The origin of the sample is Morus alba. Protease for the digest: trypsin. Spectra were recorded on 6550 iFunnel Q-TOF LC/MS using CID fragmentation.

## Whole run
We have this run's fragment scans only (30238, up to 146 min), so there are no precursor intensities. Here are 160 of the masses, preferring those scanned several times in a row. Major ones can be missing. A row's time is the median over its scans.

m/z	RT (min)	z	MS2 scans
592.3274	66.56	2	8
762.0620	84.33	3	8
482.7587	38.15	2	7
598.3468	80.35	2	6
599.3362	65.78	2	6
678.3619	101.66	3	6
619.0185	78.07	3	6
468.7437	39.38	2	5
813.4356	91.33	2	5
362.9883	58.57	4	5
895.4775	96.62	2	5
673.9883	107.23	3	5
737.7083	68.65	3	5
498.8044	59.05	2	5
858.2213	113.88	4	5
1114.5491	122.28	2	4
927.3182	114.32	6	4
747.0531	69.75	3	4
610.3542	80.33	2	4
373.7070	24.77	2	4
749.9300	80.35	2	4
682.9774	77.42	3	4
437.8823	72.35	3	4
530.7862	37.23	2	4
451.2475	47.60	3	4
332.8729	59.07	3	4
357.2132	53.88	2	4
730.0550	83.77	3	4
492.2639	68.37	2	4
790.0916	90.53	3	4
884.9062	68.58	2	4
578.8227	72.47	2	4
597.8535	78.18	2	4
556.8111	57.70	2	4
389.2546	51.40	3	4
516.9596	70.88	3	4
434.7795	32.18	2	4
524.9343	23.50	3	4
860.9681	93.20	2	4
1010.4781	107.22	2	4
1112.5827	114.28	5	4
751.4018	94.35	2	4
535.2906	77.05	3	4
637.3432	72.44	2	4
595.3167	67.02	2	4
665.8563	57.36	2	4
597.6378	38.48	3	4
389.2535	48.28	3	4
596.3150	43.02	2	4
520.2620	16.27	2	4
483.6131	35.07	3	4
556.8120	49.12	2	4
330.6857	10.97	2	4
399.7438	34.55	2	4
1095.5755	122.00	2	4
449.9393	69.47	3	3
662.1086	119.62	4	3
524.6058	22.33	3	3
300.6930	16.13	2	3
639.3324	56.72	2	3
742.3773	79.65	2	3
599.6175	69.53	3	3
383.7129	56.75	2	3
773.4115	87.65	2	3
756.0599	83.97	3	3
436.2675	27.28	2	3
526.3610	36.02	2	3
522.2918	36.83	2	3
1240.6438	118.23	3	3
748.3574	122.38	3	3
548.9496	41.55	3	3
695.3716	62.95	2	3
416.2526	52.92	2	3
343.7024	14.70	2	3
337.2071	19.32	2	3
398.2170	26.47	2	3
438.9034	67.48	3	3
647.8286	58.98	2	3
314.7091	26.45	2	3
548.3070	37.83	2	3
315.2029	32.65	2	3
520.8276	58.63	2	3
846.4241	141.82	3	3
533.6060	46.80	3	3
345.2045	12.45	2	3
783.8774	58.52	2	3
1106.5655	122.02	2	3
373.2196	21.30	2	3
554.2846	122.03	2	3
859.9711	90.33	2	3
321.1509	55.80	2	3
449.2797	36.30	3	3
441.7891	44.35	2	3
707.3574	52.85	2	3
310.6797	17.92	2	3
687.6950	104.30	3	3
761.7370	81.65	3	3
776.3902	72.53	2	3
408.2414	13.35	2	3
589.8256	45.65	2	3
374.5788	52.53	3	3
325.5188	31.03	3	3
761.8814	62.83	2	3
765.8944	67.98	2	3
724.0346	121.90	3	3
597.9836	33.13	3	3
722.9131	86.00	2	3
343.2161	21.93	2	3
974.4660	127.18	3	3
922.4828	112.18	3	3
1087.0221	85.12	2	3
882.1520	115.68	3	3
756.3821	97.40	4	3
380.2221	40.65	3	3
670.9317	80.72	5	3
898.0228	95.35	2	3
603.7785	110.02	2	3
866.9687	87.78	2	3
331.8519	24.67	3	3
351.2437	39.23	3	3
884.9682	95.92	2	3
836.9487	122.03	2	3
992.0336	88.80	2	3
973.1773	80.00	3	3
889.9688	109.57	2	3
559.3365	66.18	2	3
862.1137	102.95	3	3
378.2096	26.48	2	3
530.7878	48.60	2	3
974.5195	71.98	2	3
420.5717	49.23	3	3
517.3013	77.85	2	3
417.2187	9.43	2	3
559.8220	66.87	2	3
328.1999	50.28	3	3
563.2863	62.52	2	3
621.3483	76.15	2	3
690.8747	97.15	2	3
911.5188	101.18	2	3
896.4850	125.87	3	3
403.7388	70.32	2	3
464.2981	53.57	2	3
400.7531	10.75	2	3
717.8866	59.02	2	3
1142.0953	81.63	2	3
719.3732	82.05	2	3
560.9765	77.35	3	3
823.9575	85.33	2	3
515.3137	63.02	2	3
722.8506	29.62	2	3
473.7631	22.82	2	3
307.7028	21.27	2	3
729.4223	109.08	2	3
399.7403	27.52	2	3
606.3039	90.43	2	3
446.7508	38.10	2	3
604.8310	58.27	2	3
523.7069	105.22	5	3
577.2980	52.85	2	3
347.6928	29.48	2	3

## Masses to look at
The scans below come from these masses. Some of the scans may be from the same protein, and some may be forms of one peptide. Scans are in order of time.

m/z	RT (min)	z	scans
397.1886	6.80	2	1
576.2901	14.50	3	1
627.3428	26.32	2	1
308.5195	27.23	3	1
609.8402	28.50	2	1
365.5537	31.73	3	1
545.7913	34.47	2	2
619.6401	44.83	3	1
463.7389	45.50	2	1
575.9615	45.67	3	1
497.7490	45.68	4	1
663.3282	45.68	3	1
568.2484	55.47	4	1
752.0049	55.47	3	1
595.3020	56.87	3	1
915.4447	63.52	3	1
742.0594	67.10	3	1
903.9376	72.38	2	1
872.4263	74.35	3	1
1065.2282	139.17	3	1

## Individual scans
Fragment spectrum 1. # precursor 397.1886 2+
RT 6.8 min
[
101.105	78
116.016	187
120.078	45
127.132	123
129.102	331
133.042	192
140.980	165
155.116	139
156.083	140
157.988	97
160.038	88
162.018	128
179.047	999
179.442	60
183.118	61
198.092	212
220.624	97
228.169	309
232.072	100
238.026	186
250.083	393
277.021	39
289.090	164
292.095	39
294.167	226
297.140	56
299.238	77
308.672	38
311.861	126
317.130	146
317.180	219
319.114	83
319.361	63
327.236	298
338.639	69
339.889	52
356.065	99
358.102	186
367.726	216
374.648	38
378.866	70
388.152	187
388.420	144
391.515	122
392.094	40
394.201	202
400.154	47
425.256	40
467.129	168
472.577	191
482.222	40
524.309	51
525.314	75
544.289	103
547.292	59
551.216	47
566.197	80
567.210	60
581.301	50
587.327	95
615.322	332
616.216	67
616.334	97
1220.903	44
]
Assignments:
179.047 → y1
250.083 → y2
467.129 → y4
566.197 → y5
228.169 → b2
327.236 → b3
544.289 → b5
615.322 → b6
232.072 → y2-H2O
101.105 → a1
299.238 → a3
587.327 → a6
133.042 → C(cam) immonium
Likeliest peptide: KVVGC(cam)AC(cam)
Confidence in the match: 0.80

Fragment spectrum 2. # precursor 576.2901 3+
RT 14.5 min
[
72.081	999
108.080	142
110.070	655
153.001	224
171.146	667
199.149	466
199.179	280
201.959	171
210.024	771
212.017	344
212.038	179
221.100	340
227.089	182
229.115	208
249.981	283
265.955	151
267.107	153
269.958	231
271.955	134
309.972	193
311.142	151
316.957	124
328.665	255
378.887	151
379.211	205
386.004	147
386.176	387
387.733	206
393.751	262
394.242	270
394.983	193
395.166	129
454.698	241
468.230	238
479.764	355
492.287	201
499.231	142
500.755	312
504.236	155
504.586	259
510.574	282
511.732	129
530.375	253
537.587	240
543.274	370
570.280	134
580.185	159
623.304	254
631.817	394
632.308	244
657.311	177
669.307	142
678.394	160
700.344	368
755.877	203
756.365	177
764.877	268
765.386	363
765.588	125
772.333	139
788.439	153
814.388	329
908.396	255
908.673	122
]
Assignments:
328.665 → y5++
386.176 → y6++
908.396 → y7
454.698 → y7++
631.817 → y10++
700.344 → y11++
764.877 → y12++
814.388 → y13++
543.274 → y13+++
623.304 → y10-NH3++
756.365 → y12-NH3++
171.146 → a2
570.280 → parent-H2O+++
379.211 → int(HQI)
395.166 → int(EHQ)
72.081 → V immonium
110.070 → H immonium
765.386 → y12++ 13C
Likeliest peptide: VVEHQIIHDHETNR
Confidence in the match: 0.98

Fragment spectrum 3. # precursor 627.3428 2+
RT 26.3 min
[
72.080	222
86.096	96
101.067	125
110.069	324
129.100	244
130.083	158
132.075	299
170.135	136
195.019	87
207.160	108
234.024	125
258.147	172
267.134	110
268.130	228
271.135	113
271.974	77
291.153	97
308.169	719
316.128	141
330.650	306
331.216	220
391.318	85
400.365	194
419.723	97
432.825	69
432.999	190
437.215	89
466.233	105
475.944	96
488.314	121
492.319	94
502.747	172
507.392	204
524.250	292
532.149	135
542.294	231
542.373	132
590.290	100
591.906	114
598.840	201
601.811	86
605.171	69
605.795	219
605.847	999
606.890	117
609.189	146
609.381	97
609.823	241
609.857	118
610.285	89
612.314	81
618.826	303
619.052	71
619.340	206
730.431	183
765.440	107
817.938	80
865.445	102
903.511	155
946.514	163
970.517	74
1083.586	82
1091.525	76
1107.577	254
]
Assignments:
488.314 → y4
730.431 → y6
946.514 → y8
1083.586 → y9
542.294 → y9++
598.840 → y10++
308.169 → b3
437.215 → b4
524.250 → b5
865.445 → b8
1107.577 → b10
258.147 → y2-H2O
618.826 → parent-NH3++
72.080 → V immonium
86.096 → L/I immonium
110.069 → H immonium
Likeliest peptide: GLHESAK(carb)VIEK
Confidence in the match: 0.90

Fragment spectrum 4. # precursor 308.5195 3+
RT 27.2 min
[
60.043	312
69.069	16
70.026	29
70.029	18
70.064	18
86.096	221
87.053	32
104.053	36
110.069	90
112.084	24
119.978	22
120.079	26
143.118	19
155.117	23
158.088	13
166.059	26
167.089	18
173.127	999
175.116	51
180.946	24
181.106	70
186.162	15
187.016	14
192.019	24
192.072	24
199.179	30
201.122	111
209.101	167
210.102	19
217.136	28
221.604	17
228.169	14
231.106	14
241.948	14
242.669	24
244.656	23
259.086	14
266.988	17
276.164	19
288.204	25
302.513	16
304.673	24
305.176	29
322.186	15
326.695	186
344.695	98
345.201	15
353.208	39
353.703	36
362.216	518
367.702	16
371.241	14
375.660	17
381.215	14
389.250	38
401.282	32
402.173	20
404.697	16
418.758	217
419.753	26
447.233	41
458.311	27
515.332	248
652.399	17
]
Assignments:
175.116 → y1
288.204 → y2
401.282 → y3
458.311 → y4
515.332 → y5
652.399 → y6
326.695 → y6++
362.216 → y7++
418.758 → y8++
201.122 → b2
353.703 → y7-NH3++
60.043 → a1
173.127 → a2
302.513 → parent-H2O+++
181.106 → int(AH-CO)
209.101 → int(AH)
322.186 → int(LAH)
86.096 → L/I immonium
110.069 → H immonium
Likeliest peptide: SLAHGGLIR
Confidence in the match: 0.99

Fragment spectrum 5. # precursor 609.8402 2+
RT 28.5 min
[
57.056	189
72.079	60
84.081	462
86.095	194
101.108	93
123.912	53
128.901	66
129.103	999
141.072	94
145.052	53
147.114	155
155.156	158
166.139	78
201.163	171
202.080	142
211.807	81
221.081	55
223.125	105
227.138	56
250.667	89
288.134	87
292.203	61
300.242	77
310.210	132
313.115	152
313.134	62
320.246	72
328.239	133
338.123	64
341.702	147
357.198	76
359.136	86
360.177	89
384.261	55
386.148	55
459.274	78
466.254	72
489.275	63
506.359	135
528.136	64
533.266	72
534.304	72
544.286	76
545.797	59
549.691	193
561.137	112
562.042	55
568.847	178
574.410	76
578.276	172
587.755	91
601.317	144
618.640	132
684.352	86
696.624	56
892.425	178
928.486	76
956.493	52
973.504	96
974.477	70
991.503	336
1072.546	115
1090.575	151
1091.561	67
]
Assignments:
147.114 → y1
892.425 → y8
991.503 → y9
1090.575 → y10
545.797 → y10++
384.261 → b4
544.286 → b5
973.504 → b9
1072.546 → b10
129.103 → y1-H2O
974.477 → y9-NH3
310.210 → b3-NH3
101.108 → a1
601.317 → parent-NH3++
72.079 → V immonium
84.081 → K-NH3 immonium
Likeliest peptide: KVVGC(cam)AC(cam)VVVK
Confidence in the match: 0.99

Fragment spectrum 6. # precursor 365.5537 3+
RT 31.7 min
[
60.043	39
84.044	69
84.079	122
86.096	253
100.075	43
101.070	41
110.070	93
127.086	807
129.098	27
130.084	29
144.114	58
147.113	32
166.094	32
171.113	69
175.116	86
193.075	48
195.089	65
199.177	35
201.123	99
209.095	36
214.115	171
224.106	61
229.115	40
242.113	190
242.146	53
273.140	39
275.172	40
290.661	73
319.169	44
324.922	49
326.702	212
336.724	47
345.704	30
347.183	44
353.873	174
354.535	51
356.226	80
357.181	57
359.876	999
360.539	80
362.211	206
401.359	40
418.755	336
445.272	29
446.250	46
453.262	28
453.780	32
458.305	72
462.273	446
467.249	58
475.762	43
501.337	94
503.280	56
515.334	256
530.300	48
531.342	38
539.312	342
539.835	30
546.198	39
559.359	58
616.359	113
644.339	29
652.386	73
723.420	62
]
Relative to scan 4, the neutral mass is about 171.10 Da heavier. Recurring here: that scan's y1, y4, y5, y6, y6++, y7++ and y8++.
Assignments:
175.116 → y1
458.305 → y4
515.334 → y5
652.386 → y6
326.702 → y6++
723.420 → y7
362.211 → y7++
418.755 → y8++
462.273 → y9++
290.661 → b5++
319.169 → b6++
453.262 → y9-H2O++
242.113 → b2-NH3
144.114 → a1
359.876 → parent-NH3+++
171.113 → int(GL)
201.123 → int(SL)
60.043 → S immonium
86.096 → L/I immonium
110.070 → H immonium
Likeliest peptide: K(carb)SLAHGGLIR
Confidence in the match: 0.90

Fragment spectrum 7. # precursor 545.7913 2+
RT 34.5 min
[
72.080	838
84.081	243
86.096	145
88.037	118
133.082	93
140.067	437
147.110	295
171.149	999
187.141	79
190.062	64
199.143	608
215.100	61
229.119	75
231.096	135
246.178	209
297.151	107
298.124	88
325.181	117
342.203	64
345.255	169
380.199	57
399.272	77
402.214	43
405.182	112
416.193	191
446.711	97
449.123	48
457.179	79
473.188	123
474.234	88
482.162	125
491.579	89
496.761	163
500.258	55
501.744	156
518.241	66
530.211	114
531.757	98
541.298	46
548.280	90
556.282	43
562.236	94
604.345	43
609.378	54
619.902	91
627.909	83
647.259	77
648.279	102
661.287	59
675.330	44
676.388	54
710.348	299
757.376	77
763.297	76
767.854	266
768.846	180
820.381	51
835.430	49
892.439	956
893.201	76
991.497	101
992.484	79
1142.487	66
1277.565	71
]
Against scan 5, the neutral mass is about 128.10 Da lighter. The peaks in common include scan 5's y1, y8 and y9. Moved by the same mass: scan 5's b5 to 416.193 (b4 here).
Assignments:
147.110 → y1
246.178 → y2
604.345 → y5
892.439 → y8
991.497 → y9
199.143 → b2
416.193 → b4
647.259 → b6
171.149 → a2
449.123 → int(GC(cam)AC(cam))
72.080 → V immonium
84.081 → K-NH3 immonium
Likeliest peptide: VVGC(cam)AC(cam)VVVK
Confidence in the match: 0.99

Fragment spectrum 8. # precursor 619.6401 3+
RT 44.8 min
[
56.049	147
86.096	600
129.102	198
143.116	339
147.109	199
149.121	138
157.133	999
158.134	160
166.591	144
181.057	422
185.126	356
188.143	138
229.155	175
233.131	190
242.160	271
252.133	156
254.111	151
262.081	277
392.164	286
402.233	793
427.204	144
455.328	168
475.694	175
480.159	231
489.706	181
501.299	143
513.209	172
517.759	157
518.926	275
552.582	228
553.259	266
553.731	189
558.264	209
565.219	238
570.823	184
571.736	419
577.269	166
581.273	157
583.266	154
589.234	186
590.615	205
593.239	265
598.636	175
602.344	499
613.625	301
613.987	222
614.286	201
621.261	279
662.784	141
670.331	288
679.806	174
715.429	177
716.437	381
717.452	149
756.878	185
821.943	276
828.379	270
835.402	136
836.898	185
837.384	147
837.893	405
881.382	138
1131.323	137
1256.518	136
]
Assignments:
147.109 → y1
402.233 → y4
501.299 → y5
602.344 → y6
715.429 → y7
756.878 → y14++
836.898 → y15++
558.264 → y15+++
185.126 → b2
881.382 → b8
571.736 → b10++
129.102 → y1-H2O
828.379 → y15-NH3++
513.209 → b5-H2O
489.706 → b9-NH3++
157.133 → a2
613.625 → parent-H2O+++
86.096 → L/I immonium
Likeliest peptide: ALC(cam)ADHNVNM(ox)LTVPSAK
Confidence in the match: 0.90

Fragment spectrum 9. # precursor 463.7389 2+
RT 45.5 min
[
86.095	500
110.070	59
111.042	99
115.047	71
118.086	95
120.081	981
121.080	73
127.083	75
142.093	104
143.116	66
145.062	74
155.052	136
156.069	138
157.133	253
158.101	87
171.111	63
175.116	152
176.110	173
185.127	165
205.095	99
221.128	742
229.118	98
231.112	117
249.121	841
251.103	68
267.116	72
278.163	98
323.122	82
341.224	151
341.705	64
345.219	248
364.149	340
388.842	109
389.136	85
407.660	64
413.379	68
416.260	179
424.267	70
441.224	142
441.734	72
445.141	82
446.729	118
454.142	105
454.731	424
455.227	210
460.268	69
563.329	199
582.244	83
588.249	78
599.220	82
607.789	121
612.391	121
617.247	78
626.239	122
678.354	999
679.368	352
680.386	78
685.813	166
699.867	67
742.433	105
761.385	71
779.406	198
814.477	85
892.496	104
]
Assignments:
175.116 → y1
345.219 → y3
416.260 → y4
563.329 → y5
678.354 → y6
779.406 → y7
249.121 → b2
364.149 → b3
582.244 → b5
761.385 → y7-H2O
231.112 → b2-H2O
221.128 → a2
454.731 → parent-H2O++
455.227 → parent-NH3++
143.116 → int(AV-CO)
171.111 → int(AV)
120.081 → F immonium
Likeliest peptide: FTDFAAVR
Confidence in the match: 0.99

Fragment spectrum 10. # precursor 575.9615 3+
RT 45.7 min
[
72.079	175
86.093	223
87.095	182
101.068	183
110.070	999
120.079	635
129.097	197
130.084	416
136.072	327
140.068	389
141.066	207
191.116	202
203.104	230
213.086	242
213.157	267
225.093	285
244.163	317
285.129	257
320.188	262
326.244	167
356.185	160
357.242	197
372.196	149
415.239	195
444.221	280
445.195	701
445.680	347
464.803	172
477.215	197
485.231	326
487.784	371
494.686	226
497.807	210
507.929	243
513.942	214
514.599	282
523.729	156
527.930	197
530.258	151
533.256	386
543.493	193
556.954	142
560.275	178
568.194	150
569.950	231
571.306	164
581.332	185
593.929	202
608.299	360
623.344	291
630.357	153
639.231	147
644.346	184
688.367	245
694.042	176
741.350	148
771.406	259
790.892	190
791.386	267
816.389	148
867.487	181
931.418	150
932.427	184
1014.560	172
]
Assignments: no assignments
Likeliest peptide: unassigned

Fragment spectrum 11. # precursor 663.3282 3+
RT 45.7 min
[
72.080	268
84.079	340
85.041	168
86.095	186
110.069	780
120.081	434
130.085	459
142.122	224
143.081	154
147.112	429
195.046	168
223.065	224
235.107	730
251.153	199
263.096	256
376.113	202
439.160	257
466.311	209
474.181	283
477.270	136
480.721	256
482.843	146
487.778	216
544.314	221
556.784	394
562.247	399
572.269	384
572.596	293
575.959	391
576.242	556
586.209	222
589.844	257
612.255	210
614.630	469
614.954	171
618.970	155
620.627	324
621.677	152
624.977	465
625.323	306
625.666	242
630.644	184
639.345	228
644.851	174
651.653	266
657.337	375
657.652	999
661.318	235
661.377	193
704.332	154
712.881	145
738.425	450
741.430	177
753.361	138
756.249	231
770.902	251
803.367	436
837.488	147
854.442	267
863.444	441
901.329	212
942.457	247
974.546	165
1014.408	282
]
Assignments:
147.112 → y1
639.345 → y5
738.425 → y6
837.488 → y7
974.546 → y8
487.778 → y8++
544.314 → y9++
712.881 → y12++
863.444 → y15++
575.959 → y15+++
624.977 → y16+++
901.329 → b8
1014.408 → b9
576.242 → b10++
803.367 → b14++
130.085 → y1-NH3
854.442 → y15-H2O++
235.107 → a2
657.652 → parent-NH3+++
72.080 → V immonium
86.095 → L/I immonium
110.069 → H immonium
120.081 → F immonium
Likeliest peptide: DFGEDHEALHVVQQHVK
Confidence in the match: 0.99

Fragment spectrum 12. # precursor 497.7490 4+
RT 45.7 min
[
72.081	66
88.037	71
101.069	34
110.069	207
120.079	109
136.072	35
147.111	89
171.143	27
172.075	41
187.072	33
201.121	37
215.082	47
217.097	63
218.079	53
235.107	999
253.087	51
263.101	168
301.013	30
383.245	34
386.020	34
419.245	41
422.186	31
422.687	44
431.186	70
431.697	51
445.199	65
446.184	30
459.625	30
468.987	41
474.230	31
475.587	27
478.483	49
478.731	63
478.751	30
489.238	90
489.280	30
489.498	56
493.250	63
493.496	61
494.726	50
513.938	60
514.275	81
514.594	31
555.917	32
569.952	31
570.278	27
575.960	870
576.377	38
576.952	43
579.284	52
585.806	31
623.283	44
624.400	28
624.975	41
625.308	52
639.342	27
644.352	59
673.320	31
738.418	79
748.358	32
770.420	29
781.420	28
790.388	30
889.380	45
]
The same neutral mass as scan 11, at another charge and at about the same time. The peaks in common include scan 11's y1, y5, y6, y15+++ and y16+++.
Assignments:
147.111 → y1
383.245 → y3
639.342 → y5
738.418 → y6
419.245 → y7++
644.352 → y11++
475.587 → y12+++
770.420 → y13++
513.938 → y13+++
575.960 → y15+++
624.975 → y16+++
468.987 → y16++++
263.101 → b2
88.037 → a1
235.107 → a2
493.250 → parent-H2O++++
493.496 → parent-NH3++++
187.072 → int(GE)
72.081 → V immonium
101.069 → Q immonium
110.069 → H immonium
120.079 → F immonium
514.275 → y13+++ 13C
625.308 → y16+++ 13C
Likeliest peptide: DFGEDHEALHVVQQHVK
Confidence in the match: 0.95

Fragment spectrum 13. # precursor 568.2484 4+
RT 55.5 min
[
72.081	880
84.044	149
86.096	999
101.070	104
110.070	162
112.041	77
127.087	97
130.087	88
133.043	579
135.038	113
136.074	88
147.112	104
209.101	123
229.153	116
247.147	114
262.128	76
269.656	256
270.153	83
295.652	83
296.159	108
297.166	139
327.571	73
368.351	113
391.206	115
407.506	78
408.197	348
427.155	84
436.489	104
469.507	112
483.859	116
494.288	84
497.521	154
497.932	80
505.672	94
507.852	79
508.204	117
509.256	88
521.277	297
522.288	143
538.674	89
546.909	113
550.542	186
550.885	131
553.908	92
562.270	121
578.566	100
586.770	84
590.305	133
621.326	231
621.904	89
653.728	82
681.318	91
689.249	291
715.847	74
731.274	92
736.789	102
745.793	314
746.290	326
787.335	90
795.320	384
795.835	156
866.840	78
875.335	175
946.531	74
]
Assignments:
147.112 → y1
621.326 → y5
653.728 → y10++
689.249 → y11++
745.793 → y12++
795.320 → y13++
875.335 → y14++
209.101 → b2
408.197 → b4
521.277 → b5
681.318 → b6
130.087 → y1-NH3
229.153 → y2-NH3
736.789 → y12-H2O++
866.840 → y14-NH3++
262.128 → b3-H2O
72.081 → V immonium
84.044 → E-H2O immonium
86.096 → L/I immonium
101.070 → Q immonium
110.070 → H immonium
133.043 → C(cam) immonium
136.074 → Y immonium
746.290 → y12++ 13C
Likeliest peptide: HAAQLC(cam)VLAEDC(cam)DQPDYVK + a potassium ion in place of a proton (+37.956 Da) (site open)
Confidence in the match: 0.90

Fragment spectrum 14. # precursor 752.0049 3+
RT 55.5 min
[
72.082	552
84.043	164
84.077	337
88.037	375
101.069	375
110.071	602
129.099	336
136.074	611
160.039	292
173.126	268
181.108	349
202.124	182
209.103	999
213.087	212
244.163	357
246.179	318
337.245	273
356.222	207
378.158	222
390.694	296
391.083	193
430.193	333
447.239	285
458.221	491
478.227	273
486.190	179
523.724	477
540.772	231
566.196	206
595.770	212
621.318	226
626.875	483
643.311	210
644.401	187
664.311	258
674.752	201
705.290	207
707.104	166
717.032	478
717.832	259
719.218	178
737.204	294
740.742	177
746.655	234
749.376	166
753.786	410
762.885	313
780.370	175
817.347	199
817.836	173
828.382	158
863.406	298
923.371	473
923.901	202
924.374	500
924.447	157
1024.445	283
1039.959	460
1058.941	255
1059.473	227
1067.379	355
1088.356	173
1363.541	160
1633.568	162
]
Assignments:
246.179 → y2
621.318 → y5
749.376 → y6
1024.445 → y8
923.901 → y15++
209.103 → b2
780.370 → b7
390.694 → b7++
447.239 → b8++
817.347 → b14++
923.371 → b16++
181.108 → a2
72.082 → V immonium
110.071 → H immonium
136.074 → Y immonium
Likeliest peptide: HAAQLC(cam)VLAEDC(cam)DQPDYVK + a sodium ion in place of a proton (+21.982 Da) (site open)
Confidence in the match: 0.90

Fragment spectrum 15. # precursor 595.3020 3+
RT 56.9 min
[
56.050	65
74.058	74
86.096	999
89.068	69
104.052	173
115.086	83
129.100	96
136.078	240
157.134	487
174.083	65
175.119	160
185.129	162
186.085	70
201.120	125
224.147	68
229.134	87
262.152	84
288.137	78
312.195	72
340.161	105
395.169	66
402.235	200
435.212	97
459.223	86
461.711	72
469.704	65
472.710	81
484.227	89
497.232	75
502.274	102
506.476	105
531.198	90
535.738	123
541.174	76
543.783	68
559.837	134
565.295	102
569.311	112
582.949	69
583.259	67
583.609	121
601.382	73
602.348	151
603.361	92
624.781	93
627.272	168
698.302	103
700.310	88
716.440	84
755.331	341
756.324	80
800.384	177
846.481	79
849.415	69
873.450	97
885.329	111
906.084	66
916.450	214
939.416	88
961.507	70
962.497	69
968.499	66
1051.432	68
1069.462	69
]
Against scan 8, this peptide measures about 73.01 Da lighter. The peaks in common include scan 8's b2, y4 and y6. Moved by the same mass, divided by the ion's charge: scan 8's y15++ to 800.384.
Assignments:
402.235 → y4
602.348 → y6
846.481 → y8
800.384 → y15++
185.129 → b2
288.137 → b3
469.704 → b9++
1069.462 → b10
201.120 → y2-NH3
1051.432 → b10-H2O
583.259 → b11-NH3++
157.134 → a2
86.096 → L/I immonium
104.052 → M immonium
Likeliest peptide: ALCADHNVNMLTVPSAK
Confidence in the match: 0.60

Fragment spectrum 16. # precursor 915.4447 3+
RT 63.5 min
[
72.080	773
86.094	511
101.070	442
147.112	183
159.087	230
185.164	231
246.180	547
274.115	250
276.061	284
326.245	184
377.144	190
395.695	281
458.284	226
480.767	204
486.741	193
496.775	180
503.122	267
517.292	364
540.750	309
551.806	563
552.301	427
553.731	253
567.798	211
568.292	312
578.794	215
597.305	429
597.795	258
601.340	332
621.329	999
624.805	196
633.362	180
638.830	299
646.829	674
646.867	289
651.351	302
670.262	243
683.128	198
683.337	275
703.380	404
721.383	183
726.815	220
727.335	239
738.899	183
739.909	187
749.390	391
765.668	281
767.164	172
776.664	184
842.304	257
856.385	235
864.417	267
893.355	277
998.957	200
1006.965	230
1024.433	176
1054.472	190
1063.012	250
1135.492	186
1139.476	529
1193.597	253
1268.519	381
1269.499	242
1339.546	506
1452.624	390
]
Assignments:
147.112 → y1
246.180 → y2
621.329 → y5
749.390 → y6
864.417 → y7
1024.433 → y8
1139.476 → y9
1268.519 → y10
1339.546 → y11
1452.624 → y12
726.815 → y12++
517.292 → b9++
1193.597 → b10
597.305 → b10++
703.380 → b12++
738.899 → b13++
72.080 → V immonium
86.094 → L/I immonium
101.070 → Q immonium
Likeliest peptide: (carb)-VIEKHAAQLC(cam)VLAEDC(cam)DQPDYVK
Confidence in the match: 0.35
Competing matches: VIEK(carb)HAAQLC(cam)VLAEDC(cam)DQPDYVK (prob. 0.05)

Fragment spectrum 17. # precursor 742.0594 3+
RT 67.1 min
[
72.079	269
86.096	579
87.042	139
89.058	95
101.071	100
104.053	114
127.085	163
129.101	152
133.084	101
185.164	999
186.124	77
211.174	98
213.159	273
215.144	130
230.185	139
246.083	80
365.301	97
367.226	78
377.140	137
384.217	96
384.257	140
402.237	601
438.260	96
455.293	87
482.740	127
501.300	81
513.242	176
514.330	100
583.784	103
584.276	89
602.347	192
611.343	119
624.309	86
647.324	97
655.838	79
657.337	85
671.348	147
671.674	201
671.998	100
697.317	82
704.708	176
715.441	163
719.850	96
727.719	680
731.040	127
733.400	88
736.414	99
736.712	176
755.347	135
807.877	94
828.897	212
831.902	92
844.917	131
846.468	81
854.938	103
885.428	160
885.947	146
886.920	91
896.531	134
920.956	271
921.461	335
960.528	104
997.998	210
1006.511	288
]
Assignments: no assignments
Likeliest peptide: no peptide assigned

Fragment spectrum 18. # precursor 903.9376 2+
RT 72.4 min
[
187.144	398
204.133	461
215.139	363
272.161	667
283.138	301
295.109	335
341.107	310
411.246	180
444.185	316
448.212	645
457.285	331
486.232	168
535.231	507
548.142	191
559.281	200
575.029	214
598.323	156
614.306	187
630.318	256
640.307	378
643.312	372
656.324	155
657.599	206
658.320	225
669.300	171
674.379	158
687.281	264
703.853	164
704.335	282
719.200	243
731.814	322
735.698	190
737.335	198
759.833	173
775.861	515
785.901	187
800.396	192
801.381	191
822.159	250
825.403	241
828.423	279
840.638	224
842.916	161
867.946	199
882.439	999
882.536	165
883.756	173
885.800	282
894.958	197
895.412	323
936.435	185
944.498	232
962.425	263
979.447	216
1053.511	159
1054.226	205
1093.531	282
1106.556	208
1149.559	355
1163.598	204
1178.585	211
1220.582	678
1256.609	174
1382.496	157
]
Assignments:
204.133 → y2
535.231 → y5
979.447 → y8
1149.559 → y10
1220.582 → y11
703.853 → y12++
215.139 → b2
272.161 → b3
658.320 → b6
828.423 → b8
630.318 → y6-H2O
962.425 → y8-NH3
759.833 → y13-NH3++
640.307 → b6-H2O
187.144 → a2
895.412 → parent-NH3++
444.185 → int(GEWA)
486.232 → int(LGEW)
Likeliest peptide: TLGEWAGLC(cam)K(carb)IDSEGK
Confidence in the match: 0.90

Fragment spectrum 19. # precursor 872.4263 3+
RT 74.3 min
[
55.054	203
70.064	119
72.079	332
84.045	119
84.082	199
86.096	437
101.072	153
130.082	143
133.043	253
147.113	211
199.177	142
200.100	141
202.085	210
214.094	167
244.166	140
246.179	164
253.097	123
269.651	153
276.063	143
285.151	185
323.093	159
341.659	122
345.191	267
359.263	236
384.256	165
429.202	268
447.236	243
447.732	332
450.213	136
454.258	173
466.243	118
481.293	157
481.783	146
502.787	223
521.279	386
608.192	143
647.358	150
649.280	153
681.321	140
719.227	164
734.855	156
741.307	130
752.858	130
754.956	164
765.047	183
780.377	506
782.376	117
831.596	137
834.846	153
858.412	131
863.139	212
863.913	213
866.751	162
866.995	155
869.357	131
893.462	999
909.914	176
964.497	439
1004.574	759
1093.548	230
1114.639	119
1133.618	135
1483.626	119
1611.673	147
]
Relative to scan 13, the neutral mass is about 345.29 Da heavier. Shared peaks include scan 13's b5, b6 and y1.
Assignments:
147.113 → y1
246.179 → y2
359.263 → y3
454.258 → y7++
1004.574 → y8
502.787 → y8++
521.279 → b5
681.321 → b6
780.377 → b7
893.462 → b8
447.236 → b8++
964.497 → b9
1093.548 → b10
1483.626 → b13
1611.673 → b14
1114.639 → y9-H2O
752.858 → y12-H2O++
909.914 → y15-NH3++
866.751 → parent-NH3+++
200.100 → int(AQ)
276.063 → int(DC(cam))
384.256 → int(VK(carb)L)
70.064 → P immonium
72.079 → V immonium
86.096 → L/I immonium
133.043 → C(cam) immonium
Likeliest peptide: HAAQLC(cam)VLAEDC(cam)DQPDYVK(carb)LVK
Confidence in the match: 0.90

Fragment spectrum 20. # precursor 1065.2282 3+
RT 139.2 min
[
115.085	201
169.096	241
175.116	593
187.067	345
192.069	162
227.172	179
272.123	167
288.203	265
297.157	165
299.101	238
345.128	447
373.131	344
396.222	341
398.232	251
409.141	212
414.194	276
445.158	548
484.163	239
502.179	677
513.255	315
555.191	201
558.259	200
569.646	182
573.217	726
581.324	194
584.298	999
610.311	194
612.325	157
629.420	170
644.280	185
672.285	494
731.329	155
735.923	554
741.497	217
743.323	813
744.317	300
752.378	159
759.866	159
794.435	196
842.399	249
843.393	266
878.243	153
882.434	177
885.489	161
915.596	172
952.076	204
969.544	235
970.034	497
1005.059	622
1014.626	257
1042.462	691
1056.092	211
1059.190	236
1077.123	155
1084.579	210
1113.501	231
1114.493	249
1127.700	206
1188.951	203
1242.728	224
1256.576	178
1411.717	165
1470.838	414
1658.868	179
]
Assignments: no assignments
Likeliest peptide: unknown

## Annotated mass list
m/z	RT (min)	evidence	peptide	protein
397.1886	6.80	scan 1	KVVGC(cam)AC(cam) (uncertain)	40S ribosomal protein S12 (W9R0I8), if the peptide is right
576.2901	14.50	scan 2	VVEHQIIHDHETNR	Heterogeneous nuclear ribonucleoprotein 27C (W9S209)
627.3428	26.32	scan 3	GLHESAK(carb)VIEK	40S ribosomal protein S12 (W9R0I8)
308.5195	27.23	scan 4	SLAHGGLIR	40S ribosomal protein S12 (W9R0I8)
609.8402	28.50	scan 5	KVVGC(cam)AC(cam)VVVK	40S ribosomal protein S12 (W9R0I8)
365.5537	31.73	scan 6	K(carb)SLAHGGLIR	40S ribosomal protein S12 (W9R0I8)
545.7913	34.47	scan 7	VVGC(cam)AC(cam)VVVK	40S ribosomal protein S12 (W9R0I8)
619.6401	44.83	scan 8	ALC(cam)ADHNVNM(ox)LTVPSAK	40S ribosomal protein S12 (W9R0I8)
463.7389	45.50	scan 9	FTDFAAVR	Dynamin-related protein 5A (W9RMA5)
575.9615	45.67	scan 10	unlabelled	-
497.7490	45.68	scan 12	DFGEDHEALHVVQQHVK	40S ribosomal protein S12 (W9R0I8)
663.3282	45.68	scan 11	DFGEDHEALHVVQQHVK	40S ribosomal protein S12 (W9R0I8)
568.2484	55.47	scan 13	HAAQLC(cam)VLAEDC(cam)DQPDYVK plus a potassium ion in place of a proton (+37.956 Da), site not determined	40S ribosomal protein S12 (W9R0I8)
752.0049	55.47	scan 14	HAAQLC(cam)VLAEDC(cam)DQPDYVK with a sodium ion in place of a proton (+21.982 Da) (unlocalised)	40S ribosomal protein S12 (W9R0I8)
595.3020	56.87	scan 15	ALCADHNVNMLTVPSAK (uncertain)	40S ribosomal protein S12 (W9R0I8), if the peptide is right
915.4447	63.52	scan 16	(carb)-VIEKHAAQLC(cam)VLAEDC(cam)DQPDYVK (only a guess)	40S ribosomal protein S12 (W9R0I8), if the peptide is right
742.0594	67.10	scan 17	unlabelled	-
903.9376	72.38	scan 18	TLGEWAGLC(cam)K(carb)IDSEGK	40S ribosomal protein S12 (W9R0I8)
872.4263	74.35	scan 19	HAAQLC(cam)VLAEDC(cam)DQPDYVK(carb)LVK	40S ribosomal protein S12 (W9R0I8)
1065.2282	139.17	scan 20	unlabelled	-

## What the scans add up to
- Scans 3, 4, 5, 6, 7, 8, 11, 12, 13, 14, 18 and 19: 10 peptides of 40S ribosomal protein S12 (L484_013506, W9R0I8, Morus notabilis). These scans cover residues 34-109 and 112-139 of its 141 residues. Scans 1, 15 and 16 may belong here too.